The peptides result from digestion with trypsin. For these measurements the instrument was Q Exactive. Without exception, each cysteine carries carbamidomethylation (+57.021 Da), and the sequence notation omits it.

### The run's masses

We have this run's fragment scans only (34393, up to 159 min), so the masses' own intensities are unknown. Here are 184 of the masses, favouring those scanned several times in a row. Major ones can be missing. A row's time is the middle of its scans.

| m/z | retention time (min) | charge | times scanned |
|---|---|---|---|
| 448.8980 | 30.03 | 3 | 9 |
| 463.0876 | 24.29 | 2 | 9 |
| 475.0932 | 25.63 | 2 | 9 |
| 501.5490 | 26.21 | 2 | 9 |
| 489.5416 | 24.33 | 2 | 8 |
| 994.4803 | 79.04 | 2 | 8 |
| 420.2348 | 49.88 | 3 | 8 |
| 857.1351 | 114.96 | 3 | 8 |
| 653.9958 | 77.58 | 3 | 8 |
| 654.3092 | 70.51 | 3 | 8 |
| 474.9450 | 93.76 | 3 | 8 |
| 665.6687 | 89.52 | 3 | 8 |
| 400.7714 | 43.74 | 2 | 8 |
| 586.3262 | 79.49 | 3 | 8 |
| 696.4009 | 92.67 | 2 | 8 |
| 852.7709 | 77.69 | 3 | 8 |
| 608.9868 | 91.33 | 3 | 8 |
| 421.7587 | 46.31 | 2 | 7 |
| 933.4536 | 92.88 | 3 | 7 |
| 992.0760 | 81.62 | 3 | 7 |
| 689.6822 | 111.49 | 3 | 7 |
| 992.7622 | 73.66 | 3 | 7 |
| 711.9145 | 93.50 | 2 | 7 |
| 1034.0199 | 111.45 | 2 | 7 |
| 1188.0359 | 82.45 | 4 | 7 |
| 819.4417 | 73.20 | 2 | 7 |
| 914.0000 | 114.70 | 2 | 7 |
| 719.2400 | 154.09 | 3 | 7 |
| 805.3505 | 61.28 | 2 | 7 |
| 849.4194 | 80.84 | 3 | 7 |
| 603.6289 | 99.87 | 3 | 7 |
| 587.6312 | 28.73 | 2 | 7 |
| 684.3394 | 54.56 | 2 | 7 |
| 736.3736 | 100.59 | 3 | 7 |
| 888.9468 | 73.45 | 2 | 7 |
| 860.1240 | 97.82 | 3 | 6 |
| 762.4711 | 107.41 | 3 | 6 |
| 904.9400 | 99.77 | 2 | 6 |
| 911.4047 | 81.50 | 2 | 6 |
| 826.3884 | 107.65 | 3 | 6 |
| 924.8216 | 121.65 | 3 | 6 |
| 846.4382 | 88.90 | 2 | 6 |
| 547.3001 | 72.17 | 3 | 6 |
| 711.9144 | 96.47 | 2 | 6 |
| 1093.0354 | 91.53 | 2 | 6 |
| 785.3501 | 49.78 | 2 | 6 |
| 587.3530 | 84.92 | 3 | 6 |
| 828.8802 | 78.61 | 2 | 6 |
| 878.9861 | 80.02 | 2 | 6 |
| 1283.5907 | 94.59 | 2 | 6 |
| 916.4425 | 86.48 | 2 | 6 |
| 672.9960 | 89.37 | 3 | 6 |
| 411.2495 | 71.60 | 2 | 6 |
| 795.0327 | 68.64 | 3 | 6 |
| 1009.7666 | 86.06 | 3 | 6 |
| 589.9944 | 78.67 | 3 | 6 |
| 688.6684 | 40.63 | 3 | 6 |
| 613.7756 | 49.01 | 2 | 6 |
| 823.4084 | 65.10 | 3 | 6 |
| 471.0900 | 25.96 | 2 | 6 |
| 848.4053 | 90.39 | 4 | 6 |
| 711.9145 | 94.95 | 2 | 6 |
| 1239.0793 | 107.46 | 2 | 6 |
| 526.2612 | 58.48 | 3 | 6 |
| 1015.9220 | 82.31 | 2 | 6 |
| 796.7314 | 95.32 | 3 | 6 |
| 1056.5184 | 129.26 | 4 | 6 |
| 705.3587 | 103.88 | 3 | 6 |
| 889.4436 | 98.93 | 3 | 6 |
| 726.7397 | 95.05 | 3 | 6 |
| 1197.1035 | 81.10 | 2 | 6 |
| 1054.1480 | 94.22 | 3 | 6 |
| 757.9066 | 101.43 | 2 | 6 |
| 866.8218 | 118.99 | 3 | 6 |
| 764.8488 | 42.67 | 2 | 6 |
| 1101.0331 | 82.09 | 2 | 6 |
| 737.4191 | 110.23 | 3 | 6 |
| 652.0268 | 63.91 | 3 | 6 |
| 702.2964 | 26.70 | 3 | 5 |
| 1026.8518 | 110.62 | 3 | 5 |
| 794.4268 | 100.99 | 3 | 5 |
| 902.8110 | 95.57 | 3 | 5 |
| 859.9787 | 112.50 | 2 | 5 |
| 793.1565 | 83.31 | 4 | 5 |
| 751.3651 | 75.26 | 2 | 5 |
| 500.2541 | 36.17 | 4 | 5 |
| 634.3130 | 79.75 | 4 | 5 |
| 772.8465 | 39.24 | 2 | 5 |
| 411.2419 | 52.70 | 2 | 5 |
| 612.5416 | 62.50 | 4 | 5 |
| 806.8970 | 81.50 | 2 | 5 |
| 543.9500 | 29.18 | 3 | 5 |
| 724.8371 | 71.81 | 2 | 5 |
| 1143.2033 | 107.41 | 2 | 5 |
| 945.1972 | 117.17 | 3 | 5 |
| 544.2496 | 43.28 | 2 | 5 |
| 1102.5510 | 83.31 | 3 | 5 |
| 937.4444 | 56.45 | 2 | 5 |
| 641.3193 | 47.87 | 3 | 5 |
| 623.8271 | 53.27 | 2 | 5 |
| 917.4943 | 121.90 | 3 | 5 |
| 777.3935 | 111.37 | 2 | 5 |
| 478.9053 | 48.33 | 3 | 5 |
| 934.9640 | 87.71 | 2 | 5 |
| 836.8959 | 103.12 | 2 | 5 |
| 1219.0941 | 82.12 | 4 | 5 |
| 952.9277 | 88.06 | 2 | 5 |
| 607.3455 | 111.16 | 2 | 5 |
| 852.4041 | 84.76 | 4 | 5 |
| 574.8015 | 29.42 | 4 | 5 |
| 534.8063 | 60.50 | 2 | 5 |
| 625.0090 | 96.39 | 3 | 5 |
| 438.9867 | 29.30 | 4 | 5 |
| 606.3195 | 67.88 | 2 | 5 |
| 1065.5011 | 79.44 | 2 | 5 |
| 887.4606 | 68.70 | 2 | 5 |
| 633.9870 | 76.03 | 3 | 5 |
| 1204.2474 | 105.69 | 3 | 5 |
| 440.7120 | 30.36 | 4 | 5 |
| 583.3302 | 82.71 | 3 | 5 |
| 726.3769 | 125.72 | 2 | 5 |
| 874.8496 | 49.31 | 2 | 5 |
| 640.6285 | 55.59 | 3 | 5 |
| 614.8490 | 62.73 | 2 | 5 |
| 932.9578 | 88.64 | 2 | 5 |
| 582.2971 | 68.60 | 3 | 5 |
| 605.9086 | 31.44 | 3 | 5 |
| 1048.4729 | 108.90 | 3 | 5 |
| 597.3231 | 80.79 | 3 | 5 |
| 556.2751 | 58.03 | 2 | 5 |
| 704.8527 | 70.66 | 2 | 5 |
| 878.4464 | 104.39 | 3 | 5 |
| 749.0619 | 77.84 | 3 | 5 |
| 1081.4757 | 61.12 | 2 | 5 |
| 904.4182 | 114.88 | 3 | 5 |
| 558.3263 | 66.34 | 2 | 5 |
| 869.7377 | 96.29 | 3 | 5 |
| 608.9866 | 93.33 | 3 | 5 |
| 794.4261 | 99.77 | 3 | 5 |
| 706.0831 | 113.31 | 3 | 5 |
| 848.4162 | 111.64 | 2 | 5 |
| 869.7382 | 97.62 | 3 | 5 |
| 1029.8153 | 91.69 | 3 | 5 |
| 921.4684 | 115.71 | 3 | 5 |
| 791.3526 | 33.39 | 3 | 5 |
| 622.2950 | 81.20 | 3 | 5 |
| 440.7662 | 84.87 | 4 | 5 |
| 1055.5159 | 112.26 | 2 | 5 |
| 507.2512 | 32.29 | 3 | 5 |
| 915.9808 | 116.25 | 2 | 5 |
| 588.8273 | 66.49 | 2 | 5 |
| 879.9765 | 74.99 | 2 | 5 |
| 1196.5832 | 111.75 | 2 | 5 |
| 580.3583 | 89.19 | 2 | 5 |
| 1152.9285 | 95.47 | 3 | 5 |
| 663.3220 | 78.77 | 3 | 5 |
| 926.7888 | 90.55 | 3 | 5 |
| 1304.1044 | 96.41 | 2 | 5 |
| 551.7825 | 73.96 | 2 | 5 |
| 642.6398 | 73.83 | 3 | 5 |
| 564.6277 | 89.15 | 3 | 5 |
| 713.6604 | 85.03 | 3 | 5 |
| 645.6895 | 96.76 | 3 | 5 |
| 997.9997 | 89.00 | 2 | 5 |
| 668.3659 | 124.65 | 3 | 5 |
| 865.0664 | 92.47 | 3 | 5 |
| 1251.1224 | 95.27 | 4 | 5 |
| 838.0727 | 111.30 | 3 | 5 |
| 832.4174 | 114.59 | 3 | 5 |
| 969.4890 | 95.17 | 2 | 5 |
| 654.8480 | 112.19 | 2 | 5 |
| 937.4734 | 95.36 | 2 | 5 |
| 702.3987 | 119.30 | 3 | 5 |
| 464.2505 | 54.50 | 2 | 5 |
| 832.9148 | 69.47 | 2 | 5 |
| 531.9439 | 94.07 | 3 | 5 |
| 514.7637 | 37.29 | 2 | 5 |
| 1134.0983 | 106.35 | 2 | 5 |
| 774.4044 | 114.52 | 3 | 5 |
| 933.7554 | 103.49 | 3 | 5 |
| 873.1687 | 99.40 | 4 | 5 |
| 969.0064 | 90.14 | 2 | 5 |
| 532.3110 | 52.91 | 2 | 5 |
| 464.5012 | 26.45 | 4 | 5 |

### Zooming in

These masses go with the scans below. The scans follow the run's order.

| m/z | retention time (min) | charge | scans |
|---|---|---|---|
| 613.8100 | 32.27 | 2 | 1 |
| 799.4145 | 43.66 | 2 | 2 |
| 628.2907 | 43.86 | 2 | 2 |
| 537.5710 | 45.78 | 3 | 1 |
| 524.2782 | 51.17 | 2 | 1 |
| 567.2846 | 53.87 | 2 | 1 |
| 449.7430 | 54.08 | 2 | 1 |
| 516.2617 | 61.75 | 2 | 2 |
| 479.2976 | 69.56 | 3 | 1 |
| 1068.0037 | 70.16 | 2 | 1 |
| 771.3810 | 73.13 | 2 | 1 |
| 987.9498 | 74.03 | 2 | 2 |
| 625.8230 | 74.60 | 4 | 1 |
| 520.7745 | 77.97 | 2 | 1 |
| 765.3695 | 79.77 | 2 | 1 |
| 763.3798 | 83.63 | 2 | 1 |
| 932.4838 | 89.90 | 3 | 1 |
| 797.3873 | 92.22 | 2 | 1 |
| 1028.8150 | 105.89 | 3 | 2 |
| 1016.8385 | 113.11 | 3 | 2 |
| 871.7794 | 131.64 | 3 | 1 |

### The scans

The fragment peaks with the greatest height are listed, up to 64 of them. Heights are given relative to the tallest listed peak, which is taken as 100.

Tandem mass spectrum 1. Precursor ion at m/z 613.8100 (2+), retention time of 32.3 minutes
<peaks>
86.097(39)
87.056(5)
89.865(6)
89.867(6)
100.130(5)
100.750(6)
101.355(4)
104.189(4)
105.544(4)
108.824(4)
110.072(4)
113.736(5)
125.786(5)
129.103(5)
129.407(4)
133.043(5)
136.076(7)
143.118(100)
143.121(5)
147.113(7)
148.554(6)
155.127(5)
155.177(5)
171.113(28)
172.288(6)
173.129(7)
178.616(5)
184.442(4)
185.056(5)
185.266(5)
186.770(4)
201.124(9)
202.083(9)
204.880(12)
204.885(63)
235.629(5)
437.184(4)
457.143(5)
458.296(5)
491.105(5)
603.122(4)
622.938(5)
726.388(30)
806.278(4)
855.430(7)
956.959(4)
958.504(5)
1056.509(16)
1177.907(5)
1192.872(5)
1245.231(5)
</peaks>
Interpreted peaks: none made
Sequence: no reliable match

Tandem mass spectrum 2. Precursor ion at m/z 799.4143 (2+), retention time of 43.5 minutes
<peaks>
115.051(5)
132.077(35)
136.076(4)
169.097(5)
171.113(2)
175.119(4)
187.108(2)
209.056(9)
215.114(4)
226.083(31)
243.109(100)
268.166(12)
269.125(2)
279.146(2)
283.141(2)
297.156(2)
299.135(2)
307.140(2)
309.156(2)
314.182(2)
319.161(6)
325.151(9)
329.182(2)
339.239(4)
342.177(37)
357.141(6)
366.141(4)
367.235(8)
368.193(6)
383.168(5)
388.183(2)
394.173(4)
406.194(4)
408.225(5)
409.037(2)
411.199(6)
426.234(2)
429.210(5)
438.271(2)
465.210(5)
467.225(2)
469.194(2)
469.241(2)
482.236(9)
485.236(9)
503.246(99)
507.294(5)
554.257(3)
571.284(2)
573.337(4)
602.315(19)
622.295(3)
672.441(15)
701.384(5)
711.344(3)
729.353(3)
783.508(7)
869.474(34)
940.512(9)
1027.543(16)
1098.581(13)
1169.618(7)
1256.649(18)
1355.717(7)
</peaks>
Interpreted peaks: 319.161 (y3 +GDK) | 406.194 (y4 +S) | 503.246 (y5 +P) | 602.315 (y6 +V) | 701.384 (y7 +V) | 869.474 (y9 +PA) | 940.512 (y10 +A) | 1027.543 (y11 +S) | 1098.581 (y12 +A) | 1169.618 (y13 +A) | 1256.649 (y14 +S) | 1355.717 (y15 +V) | 243.109 (b2 +NQ) | 342.177 (b3 +V) | 429.210 (b4 +S) | 571.284 (b6 +AA) | 729.353 (b8 +SA) | 388.183 (y4-18) | 485.236 (y5-18) | 426.234 (y9-18(2+)) | 226.083 (b2-17) | 325.151 (b3-17) | 411.199 (b4-18) | 482.236 (b5-18) | 554.257 (b6-17) | 711.344 (b8-18) | 215.114 (a2) | 314.182 (a3) | 169.097 (int. AP) | 171.113 (int. AV) | 187.108 (int. VS) | 268.166 (int. PAV) | 329.182 (int. VSAA) | 357.141 (int. PSGD) | 367.235 (int. PAVV)
Sequence: NQVSAASAPAVVPSGDK, 75% / none of these, 25%

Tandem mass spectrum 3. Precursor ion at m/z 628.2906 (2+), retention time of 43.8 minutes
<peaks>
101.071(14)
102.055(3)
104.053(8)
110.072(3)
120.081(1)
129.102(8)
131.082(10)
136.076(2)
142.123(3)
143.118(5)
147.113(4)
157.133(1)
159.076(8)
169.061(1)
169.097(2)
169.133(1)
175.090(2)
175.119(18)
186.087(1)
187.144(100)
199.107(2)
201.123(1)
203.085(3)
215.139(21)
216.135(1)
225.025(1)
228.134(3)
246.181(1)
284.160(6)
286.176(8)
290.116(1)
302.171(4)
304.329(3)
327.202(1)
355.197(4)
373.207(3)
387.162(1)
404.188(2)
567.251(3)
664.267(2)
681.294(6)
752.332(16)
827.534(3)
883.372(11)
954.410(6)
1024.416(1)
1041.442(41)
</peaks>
Interpreted peaks: 175.119 (y1 +R) | 404.188 (y3 +ND) | 567.251 (y4 +Y) | 681.294 (y5 +N) | 752.332 (y6 +A) | 883.372 (y7 +M) | 954.410 (y8 +A) | 1041.442 (y9 +S) | 215.139 (b2 +TI) | 302.171 (b3 +S) | 373.207 (b4 +A) | 387.162 (y3-17) | 664.267 (y5-17) | 1024.416 (y9-17) | 284.160 (b3-18) | 355.197 (b4-18) | 187.144 (a2) | 131.082 (int. SA-28) | 159.076 (int. SA) | 175.090 (int. AM-28) | 186.087 (int. AN) | 201.123 (int. IS) | 203.085 (int. AM) | 290.116 (int. SAM) | 104.053 (M immonium) | 136.076 (Y immonium)
Sequence: TISAMANYNDR, 99%

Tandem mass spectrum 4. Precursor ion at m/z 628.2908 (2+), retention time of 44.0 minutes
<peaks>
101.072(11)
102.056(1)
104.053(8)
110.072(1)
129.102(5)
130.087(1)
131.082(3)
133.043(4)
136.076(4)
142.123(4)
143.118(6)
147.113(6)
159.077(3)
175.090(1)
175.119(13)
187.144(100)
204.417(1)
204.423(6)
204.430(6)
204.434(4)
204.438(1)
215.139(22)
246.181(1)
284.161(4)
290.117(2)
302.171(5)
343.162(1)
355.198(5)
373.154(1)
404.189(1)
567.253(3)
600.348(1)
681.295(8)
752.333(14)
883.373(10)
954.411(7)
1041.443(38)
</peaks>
Same precursor as scan 3 and at about the same time. Recurring here: scan 3's y1, y3, y4, y5, y6, y7, y8 and y9.
Interpreted peaks: 175.119 (y1 +R) | 404.189 (y3 +ND) | 567.253 (y4 +Y) | 681.295 (y5 +N) | 752.333 (y6 +A) | 883.373 (y7 +M) | 954.411 (y8 +A) | 1041.443 (y9 +S) | 215.139 (b2 +TI) | 302.171 (b3 +S) | 284.161 (b3-18) | 355.198 (b4-18) | 187.144 (a2) | 131.082 (int. SA-28) | 159.077 (int. SA) | 290.117 (int. SAM) | 104.053 (M immonium) | 136.076 (Y immonium)
Sequence: TISAMANYNDR, 99%

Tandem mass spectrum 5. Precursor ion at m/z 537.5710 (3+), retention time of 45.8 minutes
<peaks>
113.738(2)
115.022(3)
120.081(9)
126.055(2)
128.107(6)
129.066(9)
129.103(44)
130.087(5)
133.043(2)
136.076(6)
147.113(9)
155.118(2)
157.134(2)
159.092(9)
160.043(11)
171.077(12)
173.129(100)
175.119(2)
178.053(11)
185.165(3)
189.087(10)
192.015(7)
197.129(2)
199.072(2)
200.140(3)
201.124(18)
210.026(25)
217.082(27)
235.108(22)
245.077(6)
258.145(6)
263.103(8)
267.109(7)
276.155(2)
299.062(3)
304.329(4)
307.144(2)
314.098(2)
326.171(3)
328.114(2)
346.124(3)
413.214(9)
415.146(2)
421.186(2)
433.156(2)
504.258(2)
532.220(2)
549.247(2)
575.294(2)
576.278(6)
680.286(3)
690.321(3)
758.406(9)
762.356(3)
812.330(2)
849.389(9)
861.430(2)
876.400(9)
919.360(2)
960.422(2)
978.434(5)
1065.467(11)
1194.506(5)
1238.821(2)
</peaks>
Interpreted peaks: 147.113 (y1 +K) | 276.155 (y2 +E) | 413.214 (y3 +H) | 576.278 (y4 +Y) | 762.356 (y5 +W) | 849.389 (y6 +S) | 978.434 (y7 +E) | 1065.467 (y8 +S) | 1194.506 (y9 +E) | 201.124 (b2 +TV) | 129.103 (y1-18) | 130.087 (y1-17) | 258.145 (y2-18) | 960.422 (y7-18) | 173.129 (a2) | 189.087 (int. TD-28) | 199.072 (int. TD-18) | 217.082 (int. TD) | 245.077 (int. DE) | 267.109 (int. HE) | 328.114 (int. TDE-18) | 346.124 (int. TDE) | 433.156 (int. TDES) | 136.076 (Y immonium) | 159.092 (W immonium)
Sequence: TVTDESESWYHEK, 99%

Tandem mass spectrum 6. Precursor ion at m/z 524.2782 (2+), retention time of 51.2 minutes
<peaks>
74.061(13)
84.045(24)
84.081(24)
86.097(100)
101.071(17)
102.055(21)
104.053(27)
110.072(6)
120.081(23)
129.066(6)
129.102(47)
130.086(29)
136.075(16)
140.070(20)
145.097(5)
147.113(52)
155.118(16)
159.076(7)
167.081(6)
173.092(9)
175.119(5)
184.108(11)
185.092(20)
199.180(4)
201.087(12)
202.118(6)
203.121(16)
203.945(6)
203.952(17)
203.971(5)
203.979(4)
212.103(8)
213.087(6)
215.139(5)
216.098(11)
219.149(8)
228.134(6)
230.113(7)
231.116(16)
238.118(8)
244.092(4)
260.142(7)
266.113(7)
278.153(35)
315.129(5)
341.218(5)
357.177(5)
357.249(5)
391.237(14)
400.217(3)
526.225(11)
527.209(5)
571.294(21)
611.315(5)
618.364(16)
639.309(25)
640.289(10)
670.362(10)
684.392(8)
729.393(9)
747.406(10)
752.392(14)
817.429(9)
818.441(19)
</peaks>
Interpreted peaks: 147.113 (y1 +K) | 278.153 (y2 +M) | 391.237 (y3 +L) | 618.364 (y5 +NL) | 747.406 (y6 +E) | 818.441 (y7 +A) | 230.113 (b2 +QT) | 129.102 (y1-18) | 130.086 (y1-17) | 260.142 (y2-18) | 729.393 (y6-18) | 212.103 (b2-18) | 213.087 (b2-17) | 526.225 (b5-18) | 527.209 (b5-17) | 639.309 (b6-18) | 640.289 (b6-17) | 752.392 (b7-18) | 101.071 (a1) | 202.118 (a2) | 145.097 (int. TA-28) | 173.092 (int. TA) | 201.087 (int. AE) | 216.098 (int. EN-28) | 228.134 (int. NL) | 244.092 (int. EN) | 315.129 (int. AEN) | 341.218 (int. NLL) | 357.177 (int. ENL) | 74.061 (T immonium) | 84.045 (E-18 immonium) | 84.081 (K-17 immonium) | 86.097 (L/I immonium) | 102.055 (E immonium) | 104.053 (M immonium)
Sequence: QTAENLLMK, 99%

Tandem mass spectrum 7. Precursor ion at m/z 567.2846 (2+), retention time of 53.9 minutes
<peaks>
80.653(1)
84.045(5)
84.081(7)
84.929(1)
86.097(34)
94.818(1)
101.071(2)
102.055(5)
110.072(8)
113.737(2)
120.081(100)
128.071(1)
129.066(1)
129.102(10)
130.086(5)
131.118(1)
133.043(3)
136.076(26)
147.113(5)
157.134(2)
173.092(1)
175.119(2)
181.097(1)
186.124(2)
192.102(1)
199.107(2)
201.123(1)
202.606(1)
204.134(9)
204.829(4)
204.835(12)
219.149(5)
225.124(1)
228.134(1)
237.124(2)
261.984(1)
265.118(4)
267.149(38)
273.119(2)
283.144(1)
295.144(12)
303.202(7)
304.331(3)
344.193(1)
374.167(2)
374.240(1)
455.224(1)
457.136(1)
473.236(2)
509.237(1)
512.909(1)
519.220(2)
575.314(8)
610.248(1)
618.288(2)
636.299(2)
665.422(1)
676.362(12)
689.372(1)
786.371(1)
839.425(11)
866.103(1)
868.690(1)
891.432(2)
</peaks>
Interpreted peaks: 147.113 (y1 +K) | 204.134 (y2 +G) | 303.202 (y3 +V) | 374.240 (y4 +A) | 575.314 (y7 +GGS) | 676.362 (y8 +T) | 839.425 (y9 +Y) | 295.144 (b2 +FF) | 129.102 (y1-18) | 130.086 (y1-17) | 186.124 (y2-18) | 267.149 (a2) | 228.134 (int. AVG) | 237.124 (int. YT-28) | 265.118 (int. YT) | 273.119 (int. GGSA) | 84.081 (K-17 immonium) | 120.081 (F immonium) | 136.076 (Y immonium)
Sequence: FFYTGGSAVGK, 99%

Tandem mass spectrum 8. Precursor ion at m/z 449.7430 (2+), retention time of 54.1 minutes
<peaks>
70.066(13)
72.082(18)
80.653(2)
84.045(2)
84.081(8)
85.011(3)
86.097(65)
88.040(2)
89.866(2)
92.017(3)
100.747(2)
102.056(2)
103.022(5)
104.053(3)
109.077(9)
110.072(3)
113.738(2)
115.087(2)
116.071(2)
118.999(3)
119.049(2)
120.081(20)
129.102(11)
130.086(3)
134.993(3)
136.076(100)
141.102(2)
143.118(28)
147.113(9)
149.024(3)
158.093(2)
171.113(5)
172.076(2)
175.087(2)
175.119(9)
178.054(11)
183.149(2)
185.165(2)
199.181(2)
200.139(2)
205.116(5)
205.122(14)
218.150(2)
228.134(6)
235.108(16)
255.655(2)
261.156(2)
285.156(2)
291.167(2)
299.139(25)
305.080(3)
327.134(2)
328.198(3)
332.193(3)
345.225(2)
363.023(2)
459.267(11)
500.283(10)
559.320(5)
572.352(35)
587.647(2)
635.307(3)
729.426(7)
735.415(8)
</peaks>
Interpreted peaks: 175.119 (y1 +R) | 345.225 (y3 +GL) | 459.267 (y4 +N) | 572.352 (y5 +L) | 735.415 (y6 +Y) | 327.134 (b2 +YY) | 158.093 (y1-17) | 328.198 (y3-17) | 299.139 (a2) | 143.118 (int. GL-28) | 171.113 (int. GL) | 200.139 (int. LN-28) | 228.134 (int. LN) | 285.156 (int. LNG) | 86.097 (L/I immonium) | 136.076 (Y immonium)
Sequence: YYLNGLR, 98%

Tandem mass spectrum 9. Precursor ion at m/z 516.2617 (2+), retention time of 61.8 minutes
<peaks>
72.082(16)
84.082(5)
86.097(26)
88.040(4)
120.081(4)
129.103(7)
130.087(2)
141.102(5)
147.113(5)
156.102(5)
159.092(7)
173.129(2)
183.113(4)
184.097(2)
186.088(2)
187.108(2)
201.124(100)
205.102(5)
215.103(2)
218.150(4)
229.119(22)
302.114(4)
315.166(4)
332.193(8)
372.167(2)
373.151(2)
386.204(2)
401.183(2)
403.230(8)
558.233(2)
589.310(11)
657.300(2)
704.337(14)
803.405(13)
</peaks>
Interpreted peaks: 147.113 (y1 +K) | 218.150 (y2 +A) | 332.193 (y3 +N) | 403.230 (y4 +A) | 589.310 (y5 +W) | 704.337 (y6 +D) | 803.405 (y7 +V) | 229.119 (b2 +DI) | 129.103 (y1-18) | 130.087 (y1-17) | 315.166 (y3-17) | 386.204 (y4-17) | 88.040 (a1) | 201.124 (a2) | 186.088 (int. AN) | 187.108 (int. VD-28) | 215.103 (int. VD) | 302.114 (int. DW) | 372.167 (int. WAN) | 373.151 (int. DWA) | 401.183 (int. VDW) | 72.082 (V immonium) | 84.082 (K-17 immonium) | 86.097 (L/I immonium) | 159.092 (W immonium)
Sequence: DIVDWANAK, 99%

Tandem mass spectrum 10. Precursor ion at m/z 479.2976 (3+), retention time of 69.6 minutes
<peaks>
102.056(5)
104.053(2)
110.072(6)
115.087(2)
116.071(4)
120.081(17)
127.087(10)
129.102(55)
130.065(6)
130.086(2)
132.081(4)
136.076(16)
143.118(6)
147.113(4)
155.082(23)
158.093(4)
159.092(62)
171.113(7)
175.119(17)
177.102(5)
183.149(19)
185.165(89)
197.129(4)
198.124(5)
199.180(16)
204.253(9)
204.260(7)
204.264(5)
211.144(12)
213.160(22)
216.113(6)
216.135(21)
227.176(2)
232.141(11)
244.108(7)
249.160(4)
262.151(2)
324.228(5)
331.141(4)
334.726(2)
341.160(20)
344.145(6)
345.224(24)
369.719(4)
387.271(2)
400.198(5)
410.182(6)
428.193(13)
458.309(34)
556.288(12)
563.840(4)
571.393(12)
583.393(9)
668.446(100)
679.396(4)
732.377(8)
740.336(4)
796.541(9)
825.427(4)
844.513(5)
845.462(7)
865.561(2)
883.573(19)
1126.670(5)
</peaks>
Interpreted peaks: 175.119 (y1 +R) | 232.141 (y2 +G) | 345.224 (y3 +I) | 458.309 (y4 +I) | 571.393 (y5 +I) | 668.446 (y6 +P) | 334.726 (y6(2+)) | 796.541 (y7 +K) | 883.573 (y8 +S) | 1126.670 (y10 +GW) | 563.840 (y10(2+)) | 213.160 (b2 +LV) | 158.093 (y1-17) | 865.561 (y8-18) | 185.165 (a2) | 127.087 (int. PG-28) | 143.118 (int. IG-28) | 155.082 (int. PG) | 171.113 (int. IG) | 183.149 (int. PI-28) | 197.129 (int. VP) | 198.124 (int. SK-18) | 199.180 (int. II-28) | 211.144 (int. PI) | 216.113 (int. GW-28) | 216.135 (int. SK) | 227.176 (int. II) | 244.108 (int. GW) | 324.228 (int. PII) | 331.141 (int. GWS) | 341.160 (int. PGW) | 428.193 (int. PGWS) | 556.288 (int. PGWSK) | 159.092 (W immonium)
Sequence: LVPGWSKPIIIGR, 99%

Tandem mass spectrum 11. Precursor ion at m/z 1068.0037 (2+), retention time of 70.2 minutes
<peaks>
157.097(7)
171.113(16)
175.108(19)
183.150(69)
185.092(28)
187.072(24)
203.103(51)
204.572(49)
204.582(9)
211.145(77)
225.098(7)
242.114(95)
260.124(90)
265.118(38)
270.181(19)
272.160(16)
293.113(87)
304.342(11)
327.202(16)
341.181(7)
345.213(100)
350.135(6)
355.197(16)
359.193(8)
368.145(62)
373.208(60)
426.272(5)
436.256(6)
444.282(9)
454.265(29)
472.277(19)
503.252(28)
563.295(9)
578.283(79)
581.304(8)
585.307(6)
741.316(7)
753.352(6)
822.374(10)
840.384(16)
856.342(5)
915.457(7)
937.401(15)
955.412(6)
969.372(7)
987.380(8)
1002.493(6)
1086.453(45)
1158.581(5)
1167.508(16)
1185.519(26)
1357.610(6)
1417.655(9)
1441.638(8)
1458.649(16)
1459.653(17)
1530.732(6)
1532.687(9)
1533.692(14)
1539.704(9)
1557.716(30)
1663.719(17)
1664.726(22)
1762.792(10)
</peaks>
Interpreted peaks: 368.145 (y3 +YEG) | 578.283 (y5 +PI) | 915.457 (y8 +HTV) | 1002.493 (y9 +S) | 1158.581 (y11 +GV) | 1417.655 (y14 +SGD) | 1532.687 (y15 +D) | 1663.719 (y16 +M) | 1762.792 (y17 +V) | 203.103 (b2 +TT) | 260.124 (b3 +G) | 373.208 (b4 +I) | 472.277 (b5 +V) | 1357.610 (b14) | 1458.649 (b15 +T) | 1557.716 (b16 +V) | 187.072 (y2-18) | 350.135 (y3-18) | 185.092 (b2-18) | 242.114 (b3-18) | 355.197 (b4-18) | 454.265 (b5-18) | 585.307 (b6-18) | 1539.704 (b16-18) | 175.108 (a2) | 345.213 (a4) | 444.282 (a5) | 157.097 (int. GV) | 171.113 (int. GI) | 183.150 (int. PI-28) | 211.145 (int. PI) | 225.098 (int. SH) | 265.118 (int. YE-28) | 270.181 (int. GIV) | 272.160 (int. TGI) | 293.113 (int. YE) | 503.252 (int. PIYE) | 1459.653 (b15 isotope) | 1533.692 (y15 isotope) | 1664.726 (y16 isotope)
Sequence: TTGIVMDSGDGVSHTVPIYEG, 99%

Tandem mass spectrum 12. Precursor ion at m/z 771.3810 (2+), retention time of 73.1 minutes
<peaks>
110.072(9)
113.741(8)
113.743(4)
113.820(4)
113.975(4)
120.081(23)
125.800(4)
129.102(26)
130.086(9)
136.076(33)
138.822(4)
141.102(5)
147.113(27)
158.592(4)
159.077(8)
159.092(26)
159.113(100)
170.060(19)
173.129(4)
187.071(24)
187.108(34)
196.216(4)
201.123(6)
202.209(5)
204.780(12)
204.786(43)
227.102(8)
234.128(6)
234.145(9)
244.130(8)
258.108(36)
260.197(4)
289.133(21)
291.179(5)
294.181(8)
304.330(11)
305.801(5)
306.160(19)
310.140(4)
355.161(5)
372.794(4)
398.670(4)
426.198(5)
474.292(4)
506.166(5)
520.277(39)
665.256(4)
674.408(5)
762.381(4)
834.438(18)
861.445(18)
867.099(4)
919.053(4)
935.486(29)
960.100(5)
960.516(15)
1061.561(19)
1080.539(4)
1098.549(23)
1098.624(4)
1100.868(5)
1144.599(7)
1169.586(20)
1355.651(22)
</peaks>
Interpreted peaks: 147.113 (y1 +K) | 294.181 (y2 +F) | 520.277 (y4 +PE) | 762.381 (y6 +NQ) | 861.445 (y7 +V) | 960.516 (y8 +V) | 1061.561 (y9 +T) | 129.102 (y1-18) | 130.086 (y1-17) | 1144.599 (y10-64) | 306.160 (a2) | 355.161 (int. QPE) | 120.081 (F immonium) | 159.092 (W immonium)
Sequence: WFM[Oxidation]TVVNQPEFK, 99%

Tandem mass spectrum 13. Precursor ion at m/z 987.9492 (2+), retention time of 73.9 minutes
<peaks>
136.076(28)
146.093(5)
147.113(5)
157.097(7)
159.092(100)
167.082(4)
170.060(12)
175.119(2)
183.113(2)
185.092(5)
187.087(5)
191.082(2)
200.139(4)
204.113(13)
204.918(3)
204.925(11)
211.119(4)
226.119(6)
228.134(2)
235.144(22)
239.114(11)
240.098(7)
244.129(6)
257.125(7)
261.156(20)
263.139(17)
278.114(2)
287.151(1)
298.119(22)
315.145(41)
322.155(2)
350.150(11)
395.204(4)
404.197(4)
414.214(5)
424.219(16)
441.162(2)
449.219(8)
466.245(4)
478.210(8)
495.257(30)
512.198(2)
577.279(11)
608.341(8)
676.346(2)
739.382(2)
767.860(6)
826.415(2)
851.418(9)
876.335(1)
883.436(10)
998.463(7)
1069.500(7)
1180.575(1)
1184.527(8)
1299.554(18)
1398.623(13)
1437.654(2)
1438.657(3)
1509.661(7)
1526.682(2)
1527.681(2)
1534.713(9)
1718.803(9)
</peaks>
Interpreted peaks: 147.113 (y1 +K) | 261.156 (y2 +N) | 424.219 (y3 +Y) | 495.257 (y4 +A) | 608.341 (y5 +I) | 739.382 (y6 +M) | 826.415 (y7 +S) | 883.436 (y8 +G) | 998.463 (y9 +D) | 1069.500 (y10 +A) | 1184.527 (y11 +D) | 1299.554 (y12 +D) | 1398.623 (y13 +V) | 1526.682 (y14 +Q) | 263.139 (b2 +VY) | 449.219 (b3 +W) | 577.279 (b4 +Q) | 676.346 (b5 +V) | 244.129 (y2-17) | 1509.661 (y14-17) | 235.144 (a2) | 200.139 (int. QV-28) | 228.134 (int. QV) | 278.114 (int. YN) | 287.151 (int. WQ-28) | 315.145 (int. WQ) | 322.155 (int. YW-28) | 350.150 (int. YW) | 414.214 (int. WQV) | 478.210 (int. YWQ) | 136.076 (Y immonium) | 159.092 (W immonium) | 1527.681 (y14 isotope)
Sequence: VYWQVDDADGSMIAYNK, 99%

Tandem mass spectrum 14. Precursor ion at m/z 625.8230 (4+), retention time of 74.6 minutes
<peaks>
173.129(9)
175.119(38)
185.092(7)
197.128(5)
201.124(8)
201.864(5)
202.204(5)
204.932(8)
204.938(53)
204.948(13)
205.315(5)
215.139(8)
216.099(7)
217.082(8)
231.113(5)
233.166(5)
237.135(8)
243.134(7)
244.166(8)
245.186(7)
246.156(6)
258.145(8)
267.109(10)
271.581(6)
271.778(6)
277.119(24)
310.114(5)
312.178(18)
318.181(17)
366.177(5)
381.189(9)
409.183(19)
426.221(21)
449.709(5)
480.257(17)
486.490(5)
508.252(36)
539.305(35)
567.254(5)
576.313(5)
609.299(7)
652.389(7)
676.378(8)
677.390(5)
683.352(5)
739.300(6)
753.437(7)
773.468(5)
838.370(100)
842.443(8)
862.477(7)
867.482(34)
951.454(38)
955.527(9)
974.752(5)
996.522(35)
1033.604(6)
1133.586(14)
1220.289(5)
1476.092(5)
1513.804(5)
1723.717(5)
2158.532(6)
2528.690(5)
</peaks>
Interpreted peaks: 175.119 (y1 +R) | 312.178 (y2 +H) | 426.221 (y3 +N) | 539.305 (y4 +L) | 652.389 (y5 +L) | 753.437 (y6 +T) | 867.482 (y7 +N) | 996.522 (y8 +E) | 1133.586 (y9 +H) | 409.183 (b4) | 508.252 (b5 +V) | 609.299 (b6 +T) | 838.370 (b9 +GGD) | 951.454 (b10 +I) | 318.181 (y5-17(2+)) | 381.189 (a4) | 480.257 (a5) | 173.129 (int. VT-28) | 197.128 (int. TL-18) | 201.124 (int. VT) | 215.139 (int. TL) | 216.099 (int. NT) | 237.135 (int. HV) | 258.145 (int. VTG) | 267.109 (int. HE) | 310.114 (int. GDH) | 366.177 (int. VHE)
Sequence: VGDHVTGGDIFGIVHENTLLNHR, 99%

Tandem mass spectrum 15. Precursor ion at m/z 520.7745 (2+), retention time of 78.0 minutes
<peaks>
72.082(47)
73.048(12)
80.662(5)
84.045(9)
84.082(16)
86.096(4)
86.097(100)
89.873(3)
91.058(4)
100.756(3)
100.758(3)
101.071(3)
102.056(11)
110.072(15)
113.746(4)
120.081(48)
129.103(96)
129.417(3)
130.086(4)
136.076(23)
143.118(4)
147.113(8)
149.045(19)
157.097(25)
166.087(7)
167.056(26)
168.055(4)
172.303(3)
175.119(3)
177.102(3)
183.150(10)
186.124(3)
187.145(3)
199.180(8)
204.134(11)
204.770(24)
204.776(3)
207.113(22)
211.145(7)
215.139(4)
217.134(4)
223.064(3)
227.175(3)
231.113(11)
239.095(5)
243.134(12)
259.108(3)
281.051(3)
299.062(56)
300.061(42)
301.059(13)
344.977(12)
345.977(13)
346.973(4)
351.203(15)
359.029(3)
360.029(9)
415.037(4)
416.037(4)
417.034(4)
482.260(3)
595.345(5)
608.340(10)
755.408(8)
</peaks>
Interpreted peaks: 147.113 (y1 +K) | 204.134 (y2 +G) | 351.203 (y3 +F) | 608.340 (y6 +GSL) | 755.408 (y7 +F) | 157.097 (b2 +GV) | 130.086 (y1-17) | 186.124 (y2-18) | 129.103 (a2) | 72.082 (V immonium) | 84.045 (E-18 immonium) | 84.082 (K-17 immonium) | 86.096 (L/I immonium) | 102.056 (E immonium) | 120.081 (F immonium)
Sequence: GVEFGSLFGK, 99%

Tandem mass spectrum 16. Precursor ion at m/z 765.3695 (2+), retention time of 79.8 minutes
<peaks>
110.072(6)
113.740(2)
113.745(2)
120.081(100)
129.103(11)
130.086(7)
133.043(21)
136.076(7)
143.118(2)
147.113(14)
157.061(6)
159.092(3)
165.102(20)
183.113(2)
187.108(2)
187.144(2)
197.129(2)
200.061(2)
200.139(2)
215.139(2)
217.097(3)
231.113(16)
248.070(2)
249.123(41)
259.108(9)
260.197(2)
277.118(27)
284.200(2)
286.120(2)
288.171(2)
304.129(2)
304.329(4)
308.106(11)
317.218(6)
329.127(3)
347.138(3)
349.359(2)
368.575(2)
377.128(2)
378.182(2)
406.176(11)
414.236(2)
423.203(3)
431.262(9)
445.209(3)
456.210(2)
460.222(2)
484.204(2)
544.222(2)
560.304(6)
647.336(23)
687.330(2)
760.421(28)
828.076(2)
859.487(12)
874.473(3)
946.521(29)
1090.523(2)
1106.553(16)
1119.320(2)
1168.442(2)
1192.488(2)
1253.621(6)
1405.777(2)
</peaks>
Interpreted peaks: 147.113 (y1 +K) | 260.197 (y2 +I) | 317.218 (y3 +G) | 431.262 (y4 +N) | 560.304 (y5 +E) | 647.336 (y6 +S) | 760.421 (y7 +L) | 859.487 (y8 +V) | 946.521 (y9 +S) | 1106.553 (y10 +C) | 1253.621 (y11 +F) | 277.118 (b2 +EF) | 129.103 (y1-18) | 130.086 (y1-17) | 414.236 (y4-17) | 259.108 (b2-18) | 406.176 (b3-18) | 249.123 (a2) | 187.108 (int. SV) | 248.070 (int. CS) | 308.106 (int. FC) | 329.127 (int. CSV-18) | 347.138 (int. CSV) | 460.222 (int. CSVL) | 120.081 (F immonium) | 133.043 (C(cam) immonium)
Sequence: EFFCSVLSENGIK, 99%

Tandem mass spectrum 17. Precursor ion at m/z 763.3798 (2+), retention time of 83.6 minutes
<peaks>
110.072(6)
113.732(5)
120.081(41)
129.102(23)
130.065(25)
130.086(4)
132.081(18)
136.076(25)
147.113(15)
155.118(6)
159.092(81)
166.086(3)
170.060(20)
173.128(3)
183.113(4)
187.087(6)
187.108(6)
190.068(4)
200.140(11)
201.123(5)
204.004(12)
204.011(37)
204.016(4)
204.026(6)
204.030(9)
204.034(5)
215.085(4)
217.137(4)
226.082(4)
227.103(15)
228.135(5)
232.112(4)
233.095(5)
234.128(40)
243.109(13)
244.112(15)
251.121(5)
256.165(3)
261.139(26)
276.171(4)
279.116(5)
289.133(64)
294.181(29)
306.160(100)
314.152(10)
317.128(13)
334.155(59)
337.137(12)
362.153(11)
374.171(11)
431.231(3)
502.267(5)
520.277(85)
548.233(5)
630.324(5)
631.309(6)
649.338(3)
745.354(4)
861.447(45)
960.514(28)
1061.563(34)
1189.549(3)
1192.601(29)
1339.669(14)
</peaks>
Relative to scan 12, the neutral mass is about 16.00 Da lighter. Shared peaks include scan 12's y1, y2, y4, y7, y8 and y9.
Interpreted peaks: 147.113 (y1 +K) | 294.181 (y2 +F) | 520.277 (y4 +PE) | 861.447 (y7 +VNQ) | 431.231 (y7(2+)) | 960.514 (y8 +V) | 1061.563 (y9 +T) | 1192.601 (y10 +M) | 1339.669 (y11 +F) | 334.155 (b2 +WF) | 129.102 (y1-18) | 130.086 (y1-17) | 276.171 (y2-18) | 502.267 (y4-18) | 630.324 (y5-18) | 631.309 (y5-17) | 745.354 (y6-17) | 548.233 (b4-18) | 306.160 (a2) | 173.128 (int. TV-28) | 183.113 (int. TV-18) | 201.123 (int. TV) | 215.085 (int. MT-18) | 227.103 (int. PE) | 233.095 (int. MT) | 243.109 (int. NQ) | 251.121 (int. FM-28) | 279.116 (int. FM) | 374.171 (int. PEF) | 120.081 (F immonium) | 159.092 (W immonium)
Sequence: WFMTVVNQPEFK, 99%

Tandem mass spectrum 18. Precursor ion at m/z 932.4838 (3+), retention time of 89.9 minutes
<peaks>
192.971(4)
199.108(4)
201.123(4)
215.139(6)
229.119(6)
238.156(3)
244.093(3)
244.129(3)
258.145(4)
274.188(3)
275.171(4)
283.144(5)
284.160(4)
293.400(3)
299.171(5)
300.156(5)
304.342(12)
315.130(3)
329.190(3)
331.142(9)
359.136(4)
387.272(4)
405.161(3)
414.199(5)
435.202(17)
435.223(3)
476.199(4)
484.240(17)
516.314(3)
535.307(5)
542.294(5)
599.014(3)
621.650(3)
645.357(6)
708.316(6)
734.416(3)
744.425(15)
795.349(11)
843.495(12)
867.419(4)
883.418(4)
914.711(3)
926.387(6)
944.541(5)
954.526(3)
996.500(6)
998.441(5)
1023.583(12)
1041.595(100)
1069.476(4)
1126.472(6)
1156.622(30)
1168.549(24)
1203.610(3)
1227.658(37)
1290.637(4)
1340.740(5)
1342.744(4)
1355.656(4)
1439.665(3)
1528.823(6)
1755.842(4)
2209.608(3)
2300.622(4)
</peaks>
Interpreted peaks: 274.188 (y2 +VR) | 387.272 (y3 +I) | 516.314 (y4 +E) | 645.357 (y5 +E) | 744.425 (y6 +V) | 843.495 (y7 +V) | 944.541 (y8 +T) | 1041.595 (y9 +P) | 1156.622 (y10 +D) | 1227.658 (y11 +A) | 1340.740 (y12 +L) | 1528.823 (y14 +ST) | 299.171 (b3 +VAQ) | 414.199 (b4 +D) | 542.294 (b5 +K) | 883.418 (b8 +PDE) | 996.500 (b9 +L) | 1168.549 (b11 +GD) | 1023.583 (y9-18) | 199.108 (int. PT) | 201.123 (int. TV) | 215.139 (int. TL) | 229.119 (int. VE) | 244.093 (int. QD) | 244.129 (int. DK) | 300.156 (int. ELG) | 315.130 (int. AQD)
Sequence: VAQDKPDELGDVSTLADPTVVEEIVR, 99%

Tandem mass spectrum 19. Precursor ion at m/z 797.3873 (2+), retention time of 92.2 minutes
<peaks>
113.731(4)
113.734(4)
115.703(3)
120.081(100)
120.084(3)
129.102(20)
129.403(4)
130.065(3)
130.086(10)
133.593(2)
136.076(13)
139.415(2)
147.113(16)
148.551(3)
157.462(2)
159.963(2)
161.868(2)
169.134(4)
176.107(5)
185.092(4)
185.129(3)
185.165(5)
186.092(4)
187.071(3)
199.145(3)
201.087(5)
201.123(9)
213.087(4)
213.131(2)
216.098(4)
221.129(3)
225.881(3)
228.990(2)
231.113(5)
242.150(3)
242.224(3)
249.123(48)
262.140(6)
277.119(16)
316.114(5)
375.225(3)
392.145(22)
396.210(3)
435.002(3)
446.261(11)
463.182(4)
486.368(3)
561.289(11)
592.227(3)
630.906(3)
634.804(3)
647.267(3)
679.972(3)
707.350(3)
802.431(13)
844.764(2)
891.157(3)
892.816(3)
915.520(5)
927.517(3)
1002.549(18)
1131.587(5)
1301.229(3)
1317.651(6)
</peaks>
Interpreted peaks: 147.113 (y1 +K) | 262.140 (y2 +D) | 375.225 (y3 +L) | 446.261 (y4 +A) | 561.289 (y5 +D) | 802.431 (y7 +LQ) | 915.520 (y8 +L) | 1002.549 (y9 +S) | 1131.587 (y10 +E) | 1317.651 (y12 +DA) | 277.119 (b2 +FE) | 392.145 (b3 +D) | 463.182 (b4 +A) | 592.227 (b5 +E) | 129.102 (y1-18) | 130.086 (y1-17) | 249.123 (a2) | 185.129 (int. AL) | 187.071 (int. DA) | 201.087 (int. AE) | 201.123 (int. SL) | 242.150 (int. LQ) | 316.114 (int. EDA) | 120.081 (F immonium)
Sequence: FEDAESLLQDALDK, 99%

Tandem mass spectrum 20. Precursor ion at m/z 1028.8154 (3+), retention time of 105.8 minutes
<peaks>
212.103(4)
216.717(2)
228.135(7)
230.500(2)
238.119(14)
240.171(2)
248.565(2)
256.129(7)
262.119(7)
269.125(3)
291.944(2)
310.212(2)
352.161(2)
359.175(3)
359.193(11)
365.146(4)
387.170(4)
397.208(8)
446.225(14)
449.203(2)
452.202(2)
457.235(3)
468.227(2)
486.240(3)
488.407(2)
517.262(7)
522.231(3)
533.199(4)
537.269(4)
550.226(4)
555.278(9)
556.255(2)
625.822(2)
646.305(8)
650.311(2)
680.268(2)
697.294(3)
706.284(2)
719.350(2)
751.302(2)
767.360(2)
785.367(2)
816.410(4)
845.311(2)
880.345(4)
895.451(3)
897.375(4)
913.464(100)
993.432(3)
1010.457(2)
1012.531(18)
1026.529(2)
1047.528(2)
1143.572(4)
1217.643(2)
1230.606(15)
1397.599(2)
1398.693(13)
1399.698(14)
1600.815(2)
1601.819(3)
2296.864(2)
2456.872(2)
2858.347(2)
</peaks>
Interpreted peaks: 359.193 (y3 +PDK) | 446.225 (y4 +S) | 517.262 (y5 +A) | 646.305 (y6 +E) | 816.410 (y8 +GI) | 913.464 (y9 +P) | 457.235 (y9(2+)) | 1012.531 (y10 +V) | 1143.572 (y11 +M) | 1230.606 (y12 +S) | 1398.693 (y14 +PA) | 550.226 (b5) | 697.294 (b6 +F) | 897.375 (b8 +AE) | 1010.457 (b9 +I) | 895.451 (y9-18) | 533.199 (b5-17) | 680.268 (b6-17) | 751.302 (b7-17) | 880.345 (b8-17) | 993.432 (b9-17) | 522.231 (a5) | 212.103 (int. NP) | 238.119 (int. PAS-18) | 256.129 (int. PAS) | 262.119 (int. FN) | 365.146 (int. SNY) | 387.170 (int. PASM) | 397.208 (int. PGIE) | 486.240 (int. PASMV) | 555.278 (int. PGIEAS) | 1399.698 (y14 isotope)
Sequence: NASNYFAEIEQSAFNPASMVPGIEASPDK, 75% / none of these, 25%

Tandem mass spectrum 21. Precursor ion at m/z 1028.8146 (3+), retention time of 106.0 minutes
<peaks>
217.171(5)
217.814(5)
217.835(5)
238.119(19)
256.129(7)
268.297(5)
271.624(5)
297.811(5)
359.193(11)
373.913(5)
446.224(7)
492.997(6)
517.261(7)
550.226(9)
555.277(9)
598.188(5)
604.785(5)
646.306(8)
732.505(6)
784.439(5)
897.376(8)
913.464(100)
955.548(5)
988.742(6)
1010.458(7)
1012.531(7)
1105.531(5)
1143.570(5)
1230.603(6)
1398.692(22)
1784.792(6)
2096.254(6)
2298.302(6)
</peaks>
Interpreted peaks: 359.193 (y3 +PDK) | 446.224 (y4 +S) | 517.261 (y5 +A) | 646.306 (y6 +E) | 913.464 (y9 +PGI) | 1012.531 (y10 +V) | 1143.570 (y11 +M) | 1230.603 (y12 +S) | 1398.692 (y14 +PA) | 550.226 (b5) | 897.376 (b8 +FAE) | 1010.458 (b9 +I) | 238.119 (int. PAS-18) | 256.129 (int. PAS) | 555.277 (int. PGIEAS)
Sequence: NASNYFAEIEQSAFNPASMVPGIEASPDK, 40% / none of these, 60%

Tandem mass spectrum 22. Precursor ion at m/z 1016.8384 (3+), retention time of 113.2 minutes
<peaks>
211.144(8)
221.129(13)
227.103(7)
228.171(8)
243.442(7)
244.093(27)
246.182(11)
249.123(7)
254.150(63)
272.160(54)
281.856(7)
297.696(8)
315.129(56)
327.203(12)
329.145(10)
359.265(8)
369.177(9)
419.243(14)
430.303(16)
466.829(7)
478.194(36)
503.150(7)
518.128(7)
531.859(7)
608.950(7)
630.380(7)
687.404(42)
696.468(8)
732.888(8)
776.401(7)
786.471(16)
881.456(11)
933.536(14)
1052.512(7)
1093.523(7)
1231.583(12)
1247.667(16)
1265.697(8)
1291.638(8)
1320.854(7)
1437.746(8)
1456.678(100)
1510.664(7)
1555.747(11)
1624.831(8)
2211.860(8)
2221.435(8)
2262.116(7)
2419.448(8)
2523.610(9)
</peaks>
Interpreted peaks: 246.182 (y2 +VK) | 359.265 (y3 +I) | 430.303 (y4 +A) | 630.380 (y6 +AE) | 687.404 (y7 +G) | 786.471 (y8 +V) | 933.536 (y9 +F) | 1247.667 (y12 +GEQ) | 1624.831 (y15 +TFE) | 272.160 (b3 +ASL) | 776.401 (b7) | 1093.523 (b10 +TSE) | 228.171 (y2-18) | 254.150 (b3-18) | 315.129 (int. GEQ) | 329.145 (int. GAEA)
Sequence: ASLMPLYTSESMLTFEGEQFVGAEAIVK, 90%

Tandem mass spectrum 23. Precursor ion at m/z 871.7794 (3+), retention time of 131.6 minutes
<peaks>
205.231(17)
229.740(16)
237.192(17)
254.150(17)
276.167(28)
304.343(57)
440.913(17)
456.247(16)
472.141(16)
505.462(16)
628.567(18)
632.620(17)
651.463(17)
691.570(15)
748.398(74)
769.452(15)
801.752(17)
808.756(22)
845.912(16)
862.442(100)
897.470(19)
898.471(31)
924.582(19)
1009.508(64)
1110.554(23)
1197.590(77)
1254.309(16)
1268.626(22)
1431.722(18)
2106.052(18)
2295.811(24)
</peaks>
Interpreted peaks: 276.167 (y2 +TR) | 748.398 (y6) | 862.442 (y7 +N) | 1009.508 (y8 +F) | 1110.554 (y9 +T) | 1197.590 (y10 +S) | 1268.626 (y11 +A) | 456.247 (b5) | 897.470 (b9)
Sequence: VGLADIDNVFTSLASTFNPFVETR, 90%

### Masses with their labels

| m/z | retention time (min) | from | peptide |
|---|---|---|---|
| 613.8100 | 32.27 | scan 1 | unlabelled |
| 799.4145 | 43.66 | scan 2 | NQVSAASAPAVVPSGDK (uncertain) |
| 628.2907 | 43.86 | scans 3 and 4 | TISAMANYNDR |
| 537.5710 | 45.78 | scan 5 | TVTDESESWYHEK |
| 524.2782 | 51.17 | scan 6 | QTAENLLMK |
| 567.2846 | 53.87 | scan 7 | FFYTGGSAVGK |
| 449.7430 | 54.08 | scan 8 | YYLNGLR |
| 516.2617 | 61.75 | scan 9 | DIVDWANAK |
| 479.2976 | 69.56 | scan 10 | LVPGWSKPIIIGR |
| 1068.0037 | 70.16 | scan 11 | TTGIVMDSGDGVSHTVPIYEG |
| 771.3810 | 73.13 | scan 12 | WFM[Oxidation]TVVNQPEFK |
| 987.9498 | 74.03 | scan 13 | VYWQVDDADGSMIAYNK |
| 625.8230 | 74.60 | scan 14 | VGDHVTGGDIFGIVHENTLLNHR |
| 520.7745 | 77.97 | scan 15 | GVEFGSLFGK |
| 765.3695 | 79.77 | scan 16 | EFFCSVLSENGIK |
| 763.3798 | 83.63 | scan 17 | WFMTVVNQPEFK |
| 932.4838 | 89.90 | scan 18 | VAQDKPDELGDVSTLADPTVVEEIVR |
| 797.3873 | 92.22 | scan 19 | FEDAESLLQDALDK |
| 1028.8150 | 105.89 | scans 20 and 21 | NASNYFAEIEQSAFNPASMVPGIEASPDK (uncertain) |
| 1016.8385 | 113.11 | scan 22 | ASLMPLYTSESMLTFEGEQFVGAEAIVK |
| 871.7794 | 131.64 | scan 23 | VGLADIDNVFTSLASTFNPFVETR |